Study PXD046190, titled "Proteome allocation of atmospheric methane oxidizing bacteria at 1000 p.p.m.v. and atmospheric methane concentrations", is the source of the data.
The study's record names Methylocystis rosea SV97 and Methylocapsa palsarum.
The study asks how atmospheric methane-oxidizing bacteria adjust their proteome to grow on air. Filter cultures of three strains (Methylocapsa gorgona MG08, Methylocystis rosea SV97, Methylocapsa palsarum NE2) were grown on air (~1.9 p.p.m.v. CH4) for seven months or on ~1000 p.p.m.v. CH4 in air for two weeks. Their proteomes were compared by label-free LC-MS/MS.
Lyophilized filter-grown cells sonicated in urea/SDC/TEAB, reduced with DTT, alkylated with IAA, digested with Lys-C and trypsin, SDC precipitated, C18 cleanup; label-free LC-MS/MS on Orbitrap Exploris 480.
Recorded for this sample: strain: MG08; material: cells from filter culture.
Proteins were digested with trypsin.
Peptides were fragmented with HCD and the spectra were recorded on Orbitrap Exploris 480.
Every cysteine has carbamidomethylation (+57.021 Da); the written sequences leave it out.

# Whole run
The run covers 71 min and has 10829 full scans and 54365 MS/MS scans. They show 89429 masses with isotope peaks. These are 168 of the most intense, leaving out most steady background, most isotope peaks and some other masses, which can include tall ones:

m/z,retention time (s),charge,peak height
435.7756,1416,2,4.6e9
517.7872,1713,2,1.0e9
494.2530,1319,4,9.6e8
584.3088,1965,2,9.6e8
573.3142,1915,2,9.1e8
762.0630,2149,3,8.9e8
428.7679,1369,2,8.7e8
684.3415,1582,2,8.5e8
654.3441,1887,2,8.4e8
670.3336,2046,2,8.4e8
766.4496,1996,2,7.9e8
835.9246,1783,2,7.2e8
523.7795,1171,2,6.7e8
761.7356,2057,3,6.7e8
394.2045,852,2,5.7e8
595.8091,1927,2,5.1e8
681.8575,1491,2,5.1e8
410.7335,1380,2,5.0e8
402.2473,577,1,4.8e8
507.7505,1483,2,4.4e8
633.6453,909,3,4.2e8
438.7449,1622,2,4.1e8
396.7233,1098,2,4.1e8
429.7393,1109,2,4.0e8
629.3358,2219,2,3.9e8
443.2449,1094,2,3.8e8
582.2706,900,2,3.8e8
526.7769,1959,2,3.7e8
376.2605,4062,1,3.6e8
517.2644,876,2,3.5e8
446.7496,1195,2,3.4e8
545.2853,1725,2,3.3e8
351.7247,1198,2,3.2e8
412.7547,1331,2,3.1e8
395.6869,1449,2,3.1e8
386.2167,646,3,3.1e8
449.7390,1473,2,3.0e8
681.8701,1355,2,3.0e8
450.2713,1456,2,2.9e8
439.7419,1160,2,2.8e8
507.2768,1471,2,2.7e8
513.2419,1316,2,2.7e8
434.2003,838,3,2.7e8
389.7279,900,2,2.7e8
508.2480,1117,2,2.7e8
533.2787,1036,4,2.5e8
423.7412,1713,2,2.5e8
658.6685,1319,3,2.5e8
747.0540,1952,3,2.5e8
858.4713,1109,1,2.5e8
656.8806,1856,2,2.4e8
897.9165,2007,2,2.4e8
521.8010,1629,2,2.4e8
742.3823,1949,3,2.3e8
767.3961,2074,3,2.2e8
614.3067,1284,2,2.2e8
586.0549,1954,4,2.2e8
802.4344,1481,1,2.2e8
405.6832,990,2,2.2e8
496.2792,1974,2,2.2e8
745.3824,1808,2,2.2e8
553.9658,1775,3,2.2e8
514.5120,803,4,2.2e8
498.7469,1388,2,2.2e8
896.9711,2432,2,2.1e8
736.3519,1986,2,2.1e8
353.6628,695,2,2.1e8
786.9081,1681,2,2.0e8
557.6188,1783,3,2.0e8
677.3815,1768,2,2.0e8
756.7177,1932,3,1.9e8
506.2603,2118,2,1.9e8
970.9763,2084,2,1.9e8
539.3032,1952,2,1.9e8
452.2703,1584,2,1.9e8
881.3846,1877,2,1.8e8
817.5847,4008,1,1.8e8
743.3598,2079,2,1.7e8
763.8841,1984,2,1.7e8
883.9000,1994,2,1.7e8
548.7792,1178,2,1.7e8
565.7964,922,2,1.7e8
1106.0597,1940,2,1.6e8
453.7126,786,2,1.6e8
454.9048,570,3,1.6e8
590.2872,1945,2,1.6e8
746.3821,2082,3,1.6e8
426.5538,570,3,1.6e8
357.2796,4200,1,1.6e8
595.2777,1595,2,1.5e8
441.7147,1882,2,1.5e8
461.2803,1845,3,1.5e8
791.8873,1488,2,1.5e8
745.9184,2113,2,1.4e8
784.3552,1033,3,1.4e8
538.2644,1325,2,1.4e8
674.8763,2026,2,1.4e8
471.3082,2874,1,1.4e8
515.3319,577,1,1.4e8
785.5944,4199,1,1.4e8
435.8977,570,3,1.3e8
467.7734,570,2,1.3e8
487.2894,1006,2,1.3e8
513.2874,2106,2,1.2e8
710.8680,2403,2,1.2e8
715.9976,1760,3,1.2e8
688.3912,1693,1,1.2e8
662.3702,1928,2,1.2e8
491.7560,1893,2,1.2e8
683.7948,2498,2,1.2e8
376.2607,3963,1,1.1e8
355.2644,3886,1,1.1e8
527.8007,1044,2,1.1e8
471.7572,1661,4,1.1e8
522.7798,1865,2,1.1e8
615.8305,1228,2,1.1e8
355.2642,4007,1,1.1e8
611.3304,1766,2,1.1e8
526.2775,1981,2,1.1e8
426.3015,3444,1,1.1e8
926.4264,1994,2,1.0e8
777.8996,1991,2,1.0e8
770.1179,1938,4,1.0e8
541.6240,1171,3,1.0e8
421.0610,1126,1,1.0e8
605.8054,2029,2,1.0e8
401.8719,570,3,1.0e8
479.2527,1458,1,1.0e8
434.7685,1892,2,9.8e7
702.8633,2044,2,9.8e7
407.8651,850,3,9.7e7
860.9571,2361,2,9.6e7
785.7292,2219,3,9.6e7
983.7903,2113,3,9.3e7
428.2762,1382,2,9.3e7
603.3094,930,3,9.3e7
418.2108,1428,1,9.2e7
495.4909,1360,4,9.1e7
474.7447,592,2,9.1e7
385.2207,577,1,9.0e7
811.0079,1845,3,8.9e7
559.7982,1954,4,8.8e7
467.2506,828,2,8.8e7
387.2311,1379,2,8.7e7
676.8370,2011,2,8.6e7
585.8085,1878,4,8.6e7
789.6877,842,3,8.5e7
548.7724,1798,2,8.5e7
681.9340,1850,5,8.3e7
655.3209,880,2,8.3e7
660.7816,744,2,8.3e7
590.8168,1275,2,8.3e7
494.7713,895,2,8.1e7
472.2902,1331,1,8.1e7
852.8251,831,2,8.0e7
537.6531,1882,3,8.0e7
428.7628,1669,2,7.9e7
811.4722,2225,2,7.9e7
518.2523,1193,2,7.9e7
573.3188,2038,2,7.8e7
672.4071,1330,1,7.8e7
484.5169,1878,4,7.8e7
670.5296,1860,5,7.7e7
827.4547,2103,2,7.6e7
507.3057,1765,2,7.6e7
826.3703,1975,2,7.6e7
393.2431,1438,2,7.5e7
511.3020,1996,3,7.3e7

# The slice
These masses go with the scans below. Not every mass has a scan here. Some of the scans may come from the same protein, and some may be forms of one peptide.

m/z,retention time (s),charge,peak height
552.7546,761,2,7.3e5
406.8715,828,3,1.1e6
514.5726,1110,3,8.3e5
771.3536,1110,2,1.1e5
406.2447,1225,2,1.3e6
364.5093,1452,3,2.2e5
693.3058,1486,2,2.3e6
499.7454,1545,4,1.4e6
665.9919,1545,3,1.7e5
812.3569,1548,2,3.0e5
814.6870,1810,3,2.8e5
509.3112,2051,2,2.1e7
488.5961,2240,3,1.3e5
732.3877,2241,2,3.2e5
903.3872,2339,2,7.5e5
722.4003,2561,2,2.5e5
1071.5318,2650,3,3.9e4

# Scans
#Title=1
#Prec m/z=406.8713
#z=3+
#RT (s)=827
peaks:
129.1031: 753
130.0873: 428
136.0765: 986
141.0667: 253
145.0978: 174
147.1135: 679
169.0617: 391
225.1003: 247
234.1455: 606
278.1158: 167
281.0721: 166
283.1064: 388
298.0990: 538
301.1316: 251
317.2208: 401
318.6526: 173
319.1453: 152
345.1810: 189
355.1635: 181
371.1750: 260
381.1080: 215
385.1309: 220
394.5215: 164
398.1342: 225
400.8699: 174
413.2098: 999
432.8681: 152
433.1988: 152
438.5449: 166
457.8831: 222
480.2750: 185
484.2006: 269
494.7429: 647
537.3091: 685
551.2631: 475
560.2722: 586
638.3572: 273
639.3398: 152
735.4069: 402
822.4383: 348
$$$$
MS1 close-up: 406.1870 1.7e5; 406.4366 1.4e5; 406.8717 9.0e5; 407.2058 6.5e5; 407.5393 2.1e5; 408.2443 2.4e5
Top hit: VCHSPTGYGLK
Reliability: 99%
Other candidates: n/a
From: Formate dehydrogenase major subunit (SAMN05444581_101434, A0A1I3WC20)
Peaks accounted for: {"y1-H2O": 129.1031, "y1-NH3": 130.0873, "imm(Y)": 136.0765, "y1": 147.1135, "internal HS": 225.1003, "internal GYG": 278.1158, "internal CH": 298.0990, "y3": 317.2208, "internal CHS": 385.1309, "precursor-H2O 3+": 400.8699, "y4": 480.2750, "b4": 484.2006, "y5": 537.3091, "y10-H2O 2+": 551.2631, "y10 2+": 560.2722, "y6": 638.3572, "y7": 735.4069, "y8": 822.4383}

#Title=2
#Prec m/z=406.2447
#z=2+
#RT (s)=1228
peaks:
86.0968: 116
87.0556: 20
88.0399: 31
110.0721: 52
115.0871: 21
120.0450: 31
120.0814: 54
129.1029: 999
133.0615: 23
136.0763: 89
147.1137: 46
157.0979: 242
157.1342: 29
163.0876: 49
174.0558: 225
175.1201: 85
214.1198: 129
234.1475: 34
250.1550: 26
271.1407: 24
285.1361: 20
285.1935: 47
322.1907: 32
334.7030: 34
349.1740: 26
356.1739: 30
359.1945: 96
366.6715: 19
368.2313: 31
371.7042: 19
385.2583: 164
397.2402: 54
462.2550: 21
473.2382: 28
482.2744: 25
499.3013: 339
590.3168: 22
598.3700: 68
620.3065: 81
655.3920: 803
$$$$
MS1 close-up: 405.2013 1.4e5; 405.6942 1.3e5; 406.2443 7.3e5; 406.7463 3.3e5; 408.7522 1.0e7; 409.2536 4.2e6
Top hit: GVGVNPLR
Reliability: 98%
Other candidates: n/a
From: Formate dehydrogenase major subunit (SAMN05444581_101434, A0A1I3WC20)
Peaks accounted for: {"imm(L/I)": 86.0968, "imm(N)": 87.0556, "a2": 129.1029, "b2": 157.0979, "y1": 175.1201, "b3": 214.1198, "y4 2+": 250.1550, "internal GVN": 271.1407, "y3-NH3": 368.2313, "y3": 385.2583, "precursor-H2O 2+": 397.2402, "y4-NH3": 482.2744, "y4": 499.3013, "y5": 598.3700, "y6": 655.3920}

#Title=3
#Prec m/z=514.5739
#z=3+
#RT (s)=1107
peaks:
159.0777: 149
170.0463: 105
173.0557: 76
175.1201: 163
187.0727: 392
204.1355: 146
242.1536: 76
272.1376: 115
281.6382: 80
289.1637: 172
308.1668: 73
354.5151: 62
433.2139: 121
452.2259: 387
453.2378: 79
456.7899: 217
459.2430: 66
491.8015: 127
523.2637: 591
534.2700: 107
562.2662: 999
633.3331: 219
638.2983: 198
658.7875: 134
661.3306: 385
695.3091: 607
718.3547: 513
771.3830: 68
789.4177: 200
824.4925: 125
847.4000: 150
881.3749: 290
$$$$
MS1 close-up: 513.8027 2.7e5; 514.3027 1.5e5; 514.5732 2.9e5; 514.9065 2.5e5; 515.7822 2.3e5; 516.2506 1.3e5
Top hit: REFDIGEGDAYNR
Reliability: 99%
Other candidates: n/a
From: Outer membrane protein assembly factor BamA (bamA, A0ABX6EGE8, Methylocystis rosea)
Peaks accounted for: {"internal GE-CO": 159.0777, "internal GD": 173.0557, "y1": 175.1201, "internal GE": 187.0727, "y2-NH3": 272.1376, "y2": 289.1637, "b3": 433.2139, "y3": 452.2259, "y4": 523.2637, "a5": 633.3331, "y5": 638.2983, "b5": 661.3306, "y6": 695.3091, "b6": 718.3547, "b7": 847.4000, "y8": 881.3749}

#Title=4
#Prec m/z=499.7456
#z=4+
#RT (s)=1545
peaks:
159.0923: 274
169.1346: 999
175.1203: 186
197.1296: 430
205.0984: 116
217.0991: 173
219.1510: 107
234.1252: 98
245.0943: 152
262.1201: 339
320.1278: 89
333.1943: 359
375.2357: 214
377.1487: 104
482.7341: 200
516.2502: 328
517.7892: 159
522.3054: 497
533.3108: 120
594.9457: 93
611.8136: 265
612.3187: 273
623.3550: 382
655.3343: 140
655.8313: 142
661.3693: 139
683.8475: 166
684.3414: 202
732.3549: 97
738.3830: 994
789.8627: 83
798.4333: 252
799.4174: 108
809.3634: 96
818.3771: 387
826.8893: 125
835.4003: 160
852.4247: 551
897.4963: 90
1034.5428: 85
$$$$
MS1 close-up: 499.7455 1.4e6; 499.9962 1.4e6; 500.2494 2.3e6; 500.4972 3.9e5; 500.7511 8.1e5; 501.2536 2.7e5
Top hit: PVFGDNGSGMHVHQSIWK
Reliability: 99%
Other candidates: n/a
From: Glutamine synthetase (glnA, A0A3G8M7X7, Methylocystis rosea)
Peaks accounted for: {"imm(W)": 159.0923, "a2": 169.1346, "b2": 197.1296, "internal FG": 205.0984, "internal FGD": 320.1278, "y2": 333.1943, "b5": 516.2502, "y8 2+": 517.7892, "y4": 533.3108, "y10 2+": 611.8136, "y10 2+ 13C": 612.3187, "y11 2+": 655.3343, "y11 2+ 13C": 655.8313, "y5": 661.3693, "y12 2+": 683.8475, "y13-NH3 2+": 732.3549, "y14-NH3 2+": 789.8627, "y6": 798.4333, "y15-NH3 2+": 818.3771, "y15 2+": 826.8893, "y7": 897.4963, "y8": 1034.5428}

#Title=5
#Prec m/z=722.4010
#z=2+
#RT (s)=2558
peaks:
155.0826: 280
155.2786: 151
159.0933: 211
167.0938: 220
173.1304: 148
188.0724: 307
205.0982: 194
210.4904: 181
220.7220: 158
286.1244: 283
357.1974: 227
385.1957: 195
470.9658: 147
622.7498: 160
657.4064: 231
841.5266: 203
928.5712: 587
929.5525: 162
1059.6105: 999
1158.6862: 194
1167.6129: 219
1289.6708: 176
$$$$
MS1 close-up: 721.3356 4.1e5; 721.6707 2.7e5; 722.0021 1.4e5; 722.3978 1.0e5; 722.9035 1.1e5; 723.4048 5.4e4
Top hit: GPMVMSAIQQLLR
Reliability: 95%
Other candidates: n/a
From: Iron-sulfur cluster carrier protein (SAMN05444581_10811, A0A1I3ZII6)
Peaks accounted for: {"b2": 155.0826, "b3": 286.1244, "a4": 357.1974, "b4": 385.1957, "y5": 657.4064, "y7": 841.5266, "y8": 928.5712, "y9": 1059.6105, "y10": 1158.6862}

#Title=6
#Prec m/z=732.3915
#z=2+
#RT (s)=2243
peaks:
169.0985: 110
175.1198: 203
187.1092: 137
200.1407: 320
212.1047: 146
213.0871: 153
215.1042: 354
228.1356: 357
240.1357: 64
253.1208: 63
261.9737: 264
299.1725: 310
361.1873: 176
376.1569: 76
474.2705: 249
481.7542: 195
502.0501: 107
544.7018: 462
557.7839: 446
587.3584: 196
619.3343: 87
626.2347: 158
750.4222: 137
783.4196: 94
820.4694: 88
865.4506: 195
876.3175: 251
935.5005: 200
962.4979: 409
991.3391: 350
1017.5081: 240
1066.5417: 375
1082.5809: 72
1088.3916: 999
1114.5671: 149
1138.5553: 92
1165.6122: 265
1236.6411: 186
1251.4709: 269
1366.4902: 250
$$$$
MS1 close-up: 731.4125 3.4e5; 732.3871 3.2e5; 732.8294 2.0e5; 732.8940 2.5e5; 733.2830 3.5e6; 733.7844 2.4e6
Top hit: NLAVMDTAAFALAR
Reliability: 90%
Other candidates: n/a
From: Uridylate kinase (pyrH, A0A1I3WCQ0)
Peaks accounted for: {"y1": 175.1198, "a2": 200.1407, "b2": 228.1356, "b3": 299.1725, "internal AAFA": 361.1873, "y8": 820.4694, "y9": 935.5005, "y10": 1066.5417, "y11": 1165.6122, "y12": 1236.6411}

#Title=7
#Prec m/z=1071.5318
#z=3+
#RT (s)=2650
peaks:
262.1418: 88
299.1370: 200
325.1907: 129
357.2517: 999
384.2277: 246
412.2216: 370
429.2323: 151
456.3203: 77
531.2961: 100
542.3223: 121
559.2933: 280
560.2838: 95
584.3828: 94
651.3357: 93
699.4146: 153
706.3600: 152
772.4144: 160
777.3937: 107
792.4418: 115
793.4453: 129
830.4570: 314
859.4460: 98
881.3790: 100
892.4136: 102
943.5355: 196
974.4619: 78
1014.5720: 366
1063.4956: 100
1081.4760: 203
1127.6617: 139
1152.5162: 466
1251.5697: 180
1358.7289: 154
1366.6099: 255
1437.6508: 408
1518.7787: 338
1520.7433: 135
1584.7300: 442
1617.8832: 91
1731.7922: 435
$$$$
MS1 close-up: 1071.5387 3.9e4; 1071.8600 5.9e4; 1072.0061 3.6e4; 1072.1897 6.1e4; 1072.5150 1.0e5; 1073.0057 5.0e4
Top hit: VVSEITESNGSSSMATVCGTSLALMDAGVPLK at M+1
Reliability: 45%
Other candidates: VVSEITESNGSSSMATVCGTSLALMDAGVPIK at M+1, probability 45%; another sequence or form, probability 10%
Leucine and isoleucine cannot be told apart here.
From: Polyribonucleotide nucleotidyltransferase (pnp, A0ABX6EIL4, Methylocystis rosea)
Fragments explained for the first candidate: {"internal AGVP": 325.1907, "y3": 357.2517, "y4": 456.3203, "y6": 584.3828, "y7": 699.4146, "y8": 830.4570, "y9": 943.5355, "y10": 1014.5720, "y11": 1127.6617}

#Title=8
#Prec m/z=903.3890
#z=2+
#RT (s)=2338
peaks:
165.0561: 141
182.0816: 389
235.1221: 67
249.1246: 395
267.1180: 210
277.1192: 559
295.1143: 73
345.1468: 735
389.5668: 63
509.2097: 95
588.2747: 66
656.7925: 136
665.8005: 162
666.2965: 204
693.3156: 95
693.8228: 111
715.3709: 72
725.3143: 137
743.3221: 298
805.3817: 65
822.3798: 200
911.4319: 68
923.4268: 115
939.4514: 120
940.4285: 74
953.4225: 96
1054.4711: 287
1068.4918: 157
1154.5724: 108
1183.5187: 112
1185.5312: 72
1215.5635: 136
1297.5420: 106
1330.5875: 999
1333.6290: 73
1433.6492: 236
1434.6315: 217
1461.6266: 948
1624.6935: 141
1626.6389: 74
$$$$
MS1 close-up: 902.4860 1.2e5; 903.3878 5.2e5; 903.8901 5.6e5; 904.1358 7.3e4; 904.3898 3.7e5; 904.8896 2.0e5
Top hit: FEMTPHPVEFDMYY
Reliability: 99%
Other candidates: n/a
From: Glutamine synthetase (glnA, A0A3G8M7X7, Methylocystis rosea)
Peaks accounted for: {"y1": 182.0816, "internal PH": 235.1221, "a2": 249.1246, "internal MY-CO": 267.1180, "b2": 277.1192, "internal MY": 295.1143, "y2": 345.1468, "b4": 509.2097, "internal PVEFD": 588.2747, "b11-H2O 2+": 656.7925, "b11 2+": 665.8005, "b11 2+ 13C": 666.2965, "b6-H2O": 725.3143, "b6": 743.3221, "b7-H2O": 822.3798, "b8": 939.4514, "b9": 1068.4918, "b10": 1215.5635, "b11": 1330.5875, "b12": 1461.6266, "b13": 1624.6935}

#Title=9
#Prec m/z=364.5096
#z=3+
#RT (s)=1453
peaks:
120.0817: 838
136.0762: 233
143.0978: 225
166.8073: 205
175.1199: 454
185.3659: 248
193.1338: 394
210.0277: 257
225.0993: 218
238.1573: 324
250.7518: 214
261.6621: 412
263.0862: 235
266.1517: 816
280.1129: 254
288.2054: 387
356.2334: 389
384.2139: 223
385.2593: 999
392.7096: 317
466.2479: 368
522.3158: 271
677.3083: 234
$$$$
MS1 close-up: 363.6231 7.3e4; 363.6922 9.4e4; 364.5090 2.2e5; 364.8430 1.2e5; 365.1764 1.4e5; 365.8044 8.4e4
Top hit: CFFDHPIR
Reliability: 99%
Other candidates: n/a
From: Glycerate dehydrogenase (SAMN05444581_10175, A0A1I3VVR1)
Peaks accounted for: {"imm(F)": 120.0817, "y1": 175.1199, "y3 2+": 193.1338, "y4 2+": 261.6621, "a2": 280.1129, "y2": 288.2054, "y3": 385.2593, "y6 2+": 392.7096, "y7 2+": 466.2479, "y4": 522.3158}

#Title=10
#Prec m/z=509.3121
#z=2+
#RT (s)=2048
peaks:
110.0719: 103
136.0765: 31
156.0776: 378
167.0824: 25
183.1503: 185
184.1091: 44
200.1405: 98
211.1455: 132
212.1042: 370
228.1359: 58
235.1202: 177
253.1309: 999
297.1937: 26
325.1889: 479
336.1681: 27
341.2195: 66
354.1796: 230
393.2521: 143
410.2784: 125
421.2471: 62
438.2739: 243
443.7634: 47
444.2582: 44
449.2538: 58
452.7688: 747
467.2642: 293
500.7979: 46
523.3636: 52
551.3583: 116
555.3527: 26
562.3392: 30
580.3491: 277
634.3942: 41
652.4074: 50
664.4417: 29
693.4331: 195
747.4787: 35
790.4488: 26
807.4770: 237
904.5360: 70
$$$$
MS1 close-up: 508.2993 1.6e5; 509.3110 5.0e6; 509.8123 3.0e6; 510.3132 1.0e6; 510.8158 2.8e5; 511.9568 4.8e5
Top hit: LPNLIITPH
Reliability: 70%
Other candidates: IPNLIITPH, probability 25%
Leucine and isoleucine cannot be told apart here.
From: Glycerate dehydrogenase (SAMN05444581_10175, A0A1I3VVR1)
Fragments explained for the first candidate: {"imm(H)": 110.0719, "y1": 156.0776, "a2": 183.1503, "internal PN-CO": 184.1091, "internal NL-CO": 200.1405, "b2": 211.1455, "internal PN": 212.1042, "internal NL": 228.1359, "y2-H2O": 235.1202, "y2": 253.1309, "a3": 297.1937, "b3": 325.1889, "y3-H2O": 336.1681, "internal NLI": 341.2195, "y3": 354.1796, "a4": 410.2784, "b4-NH3": 421.2471, "b4": 438.2739, "y8-H2O 2+": 443.7634, "y8-NH3 2+": 444.2582, "y4-H2O": 449.2538, "y8 2+": 452.7688, "y4": 467.2642, "precursor-NH3 2+": 500.7979, "a5": 523.3636, "b5": 551.3583, "y5-H2O": 562.3392, "y5": 580.3491, "internal PNLIIT": 652.4074, "b6": 664.4417, "y6": 693.4331, "b7-H2O": 747.4787, "y7-NH3": 790.4488, "y7": 807.4770, "y8": 904.5360}

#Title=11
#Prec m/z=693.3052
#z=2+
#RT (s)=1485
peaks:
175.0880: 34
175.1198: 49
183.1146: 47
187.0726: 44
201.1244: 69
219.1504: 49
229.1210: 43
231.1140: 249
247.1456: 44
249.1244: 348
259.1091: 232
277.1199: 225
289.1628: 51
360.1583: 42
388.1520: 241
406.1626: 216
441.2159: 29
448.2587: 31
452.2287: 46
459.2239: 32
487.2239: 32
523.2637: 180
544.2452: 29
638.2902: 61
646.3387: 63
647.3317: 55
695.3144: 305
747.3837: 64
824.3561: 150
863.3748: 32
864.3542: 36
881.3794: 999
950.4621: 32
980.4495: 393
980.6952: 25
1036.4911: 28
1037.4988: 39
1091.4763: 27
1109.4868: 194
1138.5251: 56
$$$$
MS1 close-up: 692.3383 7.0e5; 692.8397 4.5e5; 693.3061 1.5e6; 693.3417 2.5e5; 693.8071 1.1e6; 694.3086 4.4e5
Against scan 3, this peptide measures about 156.10 Da lighter. The peaks in common include that scan's y1, y2, y3, y4, y5, y6 and y8.
Top hit: EFDIGEGDAYNR
Reliability: 99%
Other candidates: n/a
From: Outer membrane protein assembly factor BamA (bamA, A0ABX6EGE8, Methylocystis rosea)
Peaks accounted for: {"y1": 175.1198, "internal GE": 187.0726, "internal DI-CO": 201.1244, "internal DI": 229.1210, "a2": 249.1244, "b2-H2O": 259.1091, "b2": 277.1199, "y2": 289.1628, "y3": 452.2287, "b4-H2O": 487.2239, "y4": 523.2637, "b5-H2O": 544.2452, "y5": 638.2902, "y6": 695.3144, "y7": 824.3561, "y8-H2O": 863.3748, "y8-NH3": 864.3542, "y8": 881.3794, "y10-H2O": 1091.4763, "y10": 1109.4868}

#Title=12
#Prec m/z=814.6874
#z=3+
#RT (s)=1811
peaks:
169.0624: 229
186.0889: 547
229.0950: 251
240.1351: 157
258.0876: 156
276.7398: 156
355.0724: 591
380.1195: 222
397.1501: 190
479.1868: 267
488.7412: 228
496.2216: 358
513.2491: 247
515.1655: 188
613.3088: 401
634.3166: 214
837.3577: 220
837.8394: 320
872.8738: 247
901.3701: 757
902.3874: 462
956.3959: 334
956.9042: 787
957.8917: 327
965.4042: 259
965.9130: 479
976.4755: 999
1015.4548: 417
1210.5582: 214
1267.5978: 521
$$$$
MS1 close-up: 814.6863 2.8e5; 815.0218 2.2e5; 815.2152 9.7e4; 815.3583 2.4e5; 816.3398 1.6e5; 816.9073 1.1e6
Top hit: GQNNVQGACDMGSFPHEFAGYR
Reliability: 90%
Other candidates: n/a
From: Formate dehydrogenase major subunit (SAMN05444581_101434, A0A1I3WC20)
Peaks accounted for: {"b2-NH3": 169.0624, "b2": 186.0889, "internal NN": 229.0950, "b4-NH3": 397.1501, "y8 2+": 488.7412, "b5-NH3": 496.2216, "b5": 513.2491, "y5": 613.3088, "y14 2+": 837.3577, "y15 2+": 872.8738, "y16 2+": 901.3701, "y17-H2O 2+": 956.3959, "y17-NH3 2+": 956.9042, "y17 2+": 965.4042, "y17 2+ 13C": 965.9130, "y8": 976.4755, "y10": 1210.5582, "y11": 1267.5978}

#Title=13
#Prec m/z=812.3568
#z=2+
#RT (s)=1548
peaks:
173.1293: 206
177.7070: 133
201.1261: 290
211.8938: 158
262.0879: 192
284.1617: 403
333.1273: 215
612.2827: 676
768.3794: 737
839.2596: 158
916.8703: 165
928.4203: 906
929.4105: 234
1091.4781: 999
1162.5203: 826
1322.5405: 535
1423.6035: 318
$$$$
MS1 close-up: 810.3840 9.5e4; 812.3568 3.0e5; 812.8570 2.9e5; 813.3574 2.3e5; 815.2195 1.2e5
Top hit: VTTCAYCGVGCTFK
Reliability: 90%
Other candidates: n/a
From: Formate dehydrogenase major subunit (SAMN05444581_101434, A0A1I3WC20)
Peaks accounted for: {"a2": 173.1293, "b2": 201.1261, "internal TC": 262.0879, "b3-H2O": 284.1617, "internal TCA": 333.1273, "y5": 612.2827, "y7": 768.3794, "y8": 928.4203, "y9": 1091.4781, "y10": 1162.5203, "y11": 1322.5405, "y12": 1423.6035}

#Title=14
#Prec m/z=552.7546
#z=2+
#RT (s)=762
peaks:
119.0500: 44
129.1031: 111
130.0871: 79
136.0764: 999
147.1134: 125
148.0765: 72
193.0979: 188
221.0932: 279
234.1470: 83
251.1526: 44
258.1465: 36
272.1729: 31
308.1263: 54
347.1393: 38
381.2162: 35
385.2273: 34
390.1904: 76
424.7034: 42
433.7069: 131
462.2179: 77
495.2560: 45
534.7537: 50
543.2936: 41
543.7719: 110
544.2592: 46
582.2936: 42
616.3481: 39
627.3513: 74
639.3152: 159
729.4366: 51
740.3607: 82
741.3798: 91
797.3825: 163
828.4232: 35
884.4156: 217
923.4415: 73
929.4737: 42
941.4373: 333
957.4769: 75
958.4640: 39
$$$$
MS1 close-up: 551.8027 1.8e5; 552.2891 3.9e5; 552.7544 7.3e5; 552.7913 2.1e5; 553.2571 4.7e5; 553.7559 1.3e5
Top hit: YGSGTGSNFSK
Reliability: 99%
Other candidates: n/a
From: Vitamin B12-dependent ribonucleotide reductase (SAMN05444581_10841, A0A1I3ZM27)
Peaks accounted for: {"y1-H2O": 129.1031, "y1-NH3": 130.0871, "imm(Y)": 136.0764, "y1": 147.1134, "a2": 193.0979, "b2": 221.0932, "y2": 234.1470, "b3": 308.1263, "b4-H2O": 347.1393, "y3": 381.2162, "y8-H2O 2+": 390.1904, "y9-H2O 2+": 433.7069, "y10-H2O 2+": 462.2179, "y4": 495.2560, "y5": 582.2936, "y6": 639.3152, "y7": 740.3607, "y8": 797.3825, "y9": 884.4156, "y10": 941.4373}

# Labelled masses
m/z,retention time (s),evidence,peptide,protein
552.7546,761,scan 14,YGSGTGSNFSK,Vitamin B12-dependent ribonucleotide reductase (A0A1I3ZM27)
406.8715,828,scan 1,VCHSPTGYGLK,Formate dehydrogenase major subunit (A0A1I3WC20)
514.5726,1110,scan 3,REFDIGEGDAYNR,bamA
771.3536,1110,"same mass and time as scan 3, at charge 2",REFDIGEGDAYNR,bamA
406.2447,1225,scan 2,GVGVNPLR,Formate dehydrogenase major subunit (A0A1I3WC20)
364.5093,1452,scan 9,CFFDHPIR,Glycerate dehydrogenase (A0A1I3VVR1)
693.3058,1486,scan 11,EFDIGEGDAYNR,bamA
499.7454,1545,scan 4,PVFGDNGSGMHVHQSIWK,glnA
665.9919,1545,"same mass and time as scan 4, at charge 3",PVFGDNGSGMHVHQSIWK,glnA
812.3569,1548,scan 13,VTTCAYCGVGCTFK,Formate dehydrogenase major subunit (A0A1I3WC20)
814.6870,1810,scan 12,GQNNVQGACDMGSFPHEFAGYR,Formate dehydrogenase major subunit (A0A1I3WC20)
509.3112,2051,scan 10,LPNLIITPH (I or L uncertain),Glycerate dehydrogenase (A0A1I3VVR1)
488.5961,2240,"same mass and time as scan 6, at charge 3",NLAVMDTAAFALAR,pyrH
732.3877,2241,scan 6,NLAVMDTAAFALAR,pyrH
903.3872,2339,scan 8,FEMTPHPVEFDMYY,glnA
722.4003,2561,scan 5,GPMVMSAIQQLLR,Iron-sulfur cluster carrier protein (A0A1I3ZII6)
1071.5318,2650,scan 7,VVSEITESNGSSSMATVCGTSLALMDAGVPLK at M+1 (I or L uncertain),pnp

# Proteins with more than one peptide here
- Scans 1, 2, 12 and 13: 4 peptides of Formate dehydrogenase major subunit (SAMN05444581_101434, A0A1I3WC20). These scans cover residues 241-254, 371-381 and 566-595 of its 947 residues.
- Scans 3 and 11: 2 peptides of Outer membrane protein assembly factor BamA (bamA, A0ABX6EGE8, Methylocystis rosea). These scans cover residues 304-316 of its 769 residues.
- Scans 4 and 8: 2 peptides of Glutamine synthetase (glnA, A0A3G8M7X7, Methylocystis rosea). These scans cover residues 260-277 and 454-467 of its 469 residues.
- Scans 9 and 10: 2 peptides of Glycerate dehydrogenase (SAMN05444581_10175, A0A1I3VVR1). These scans cover residues 135-142 and 271-279 of its 313 residues.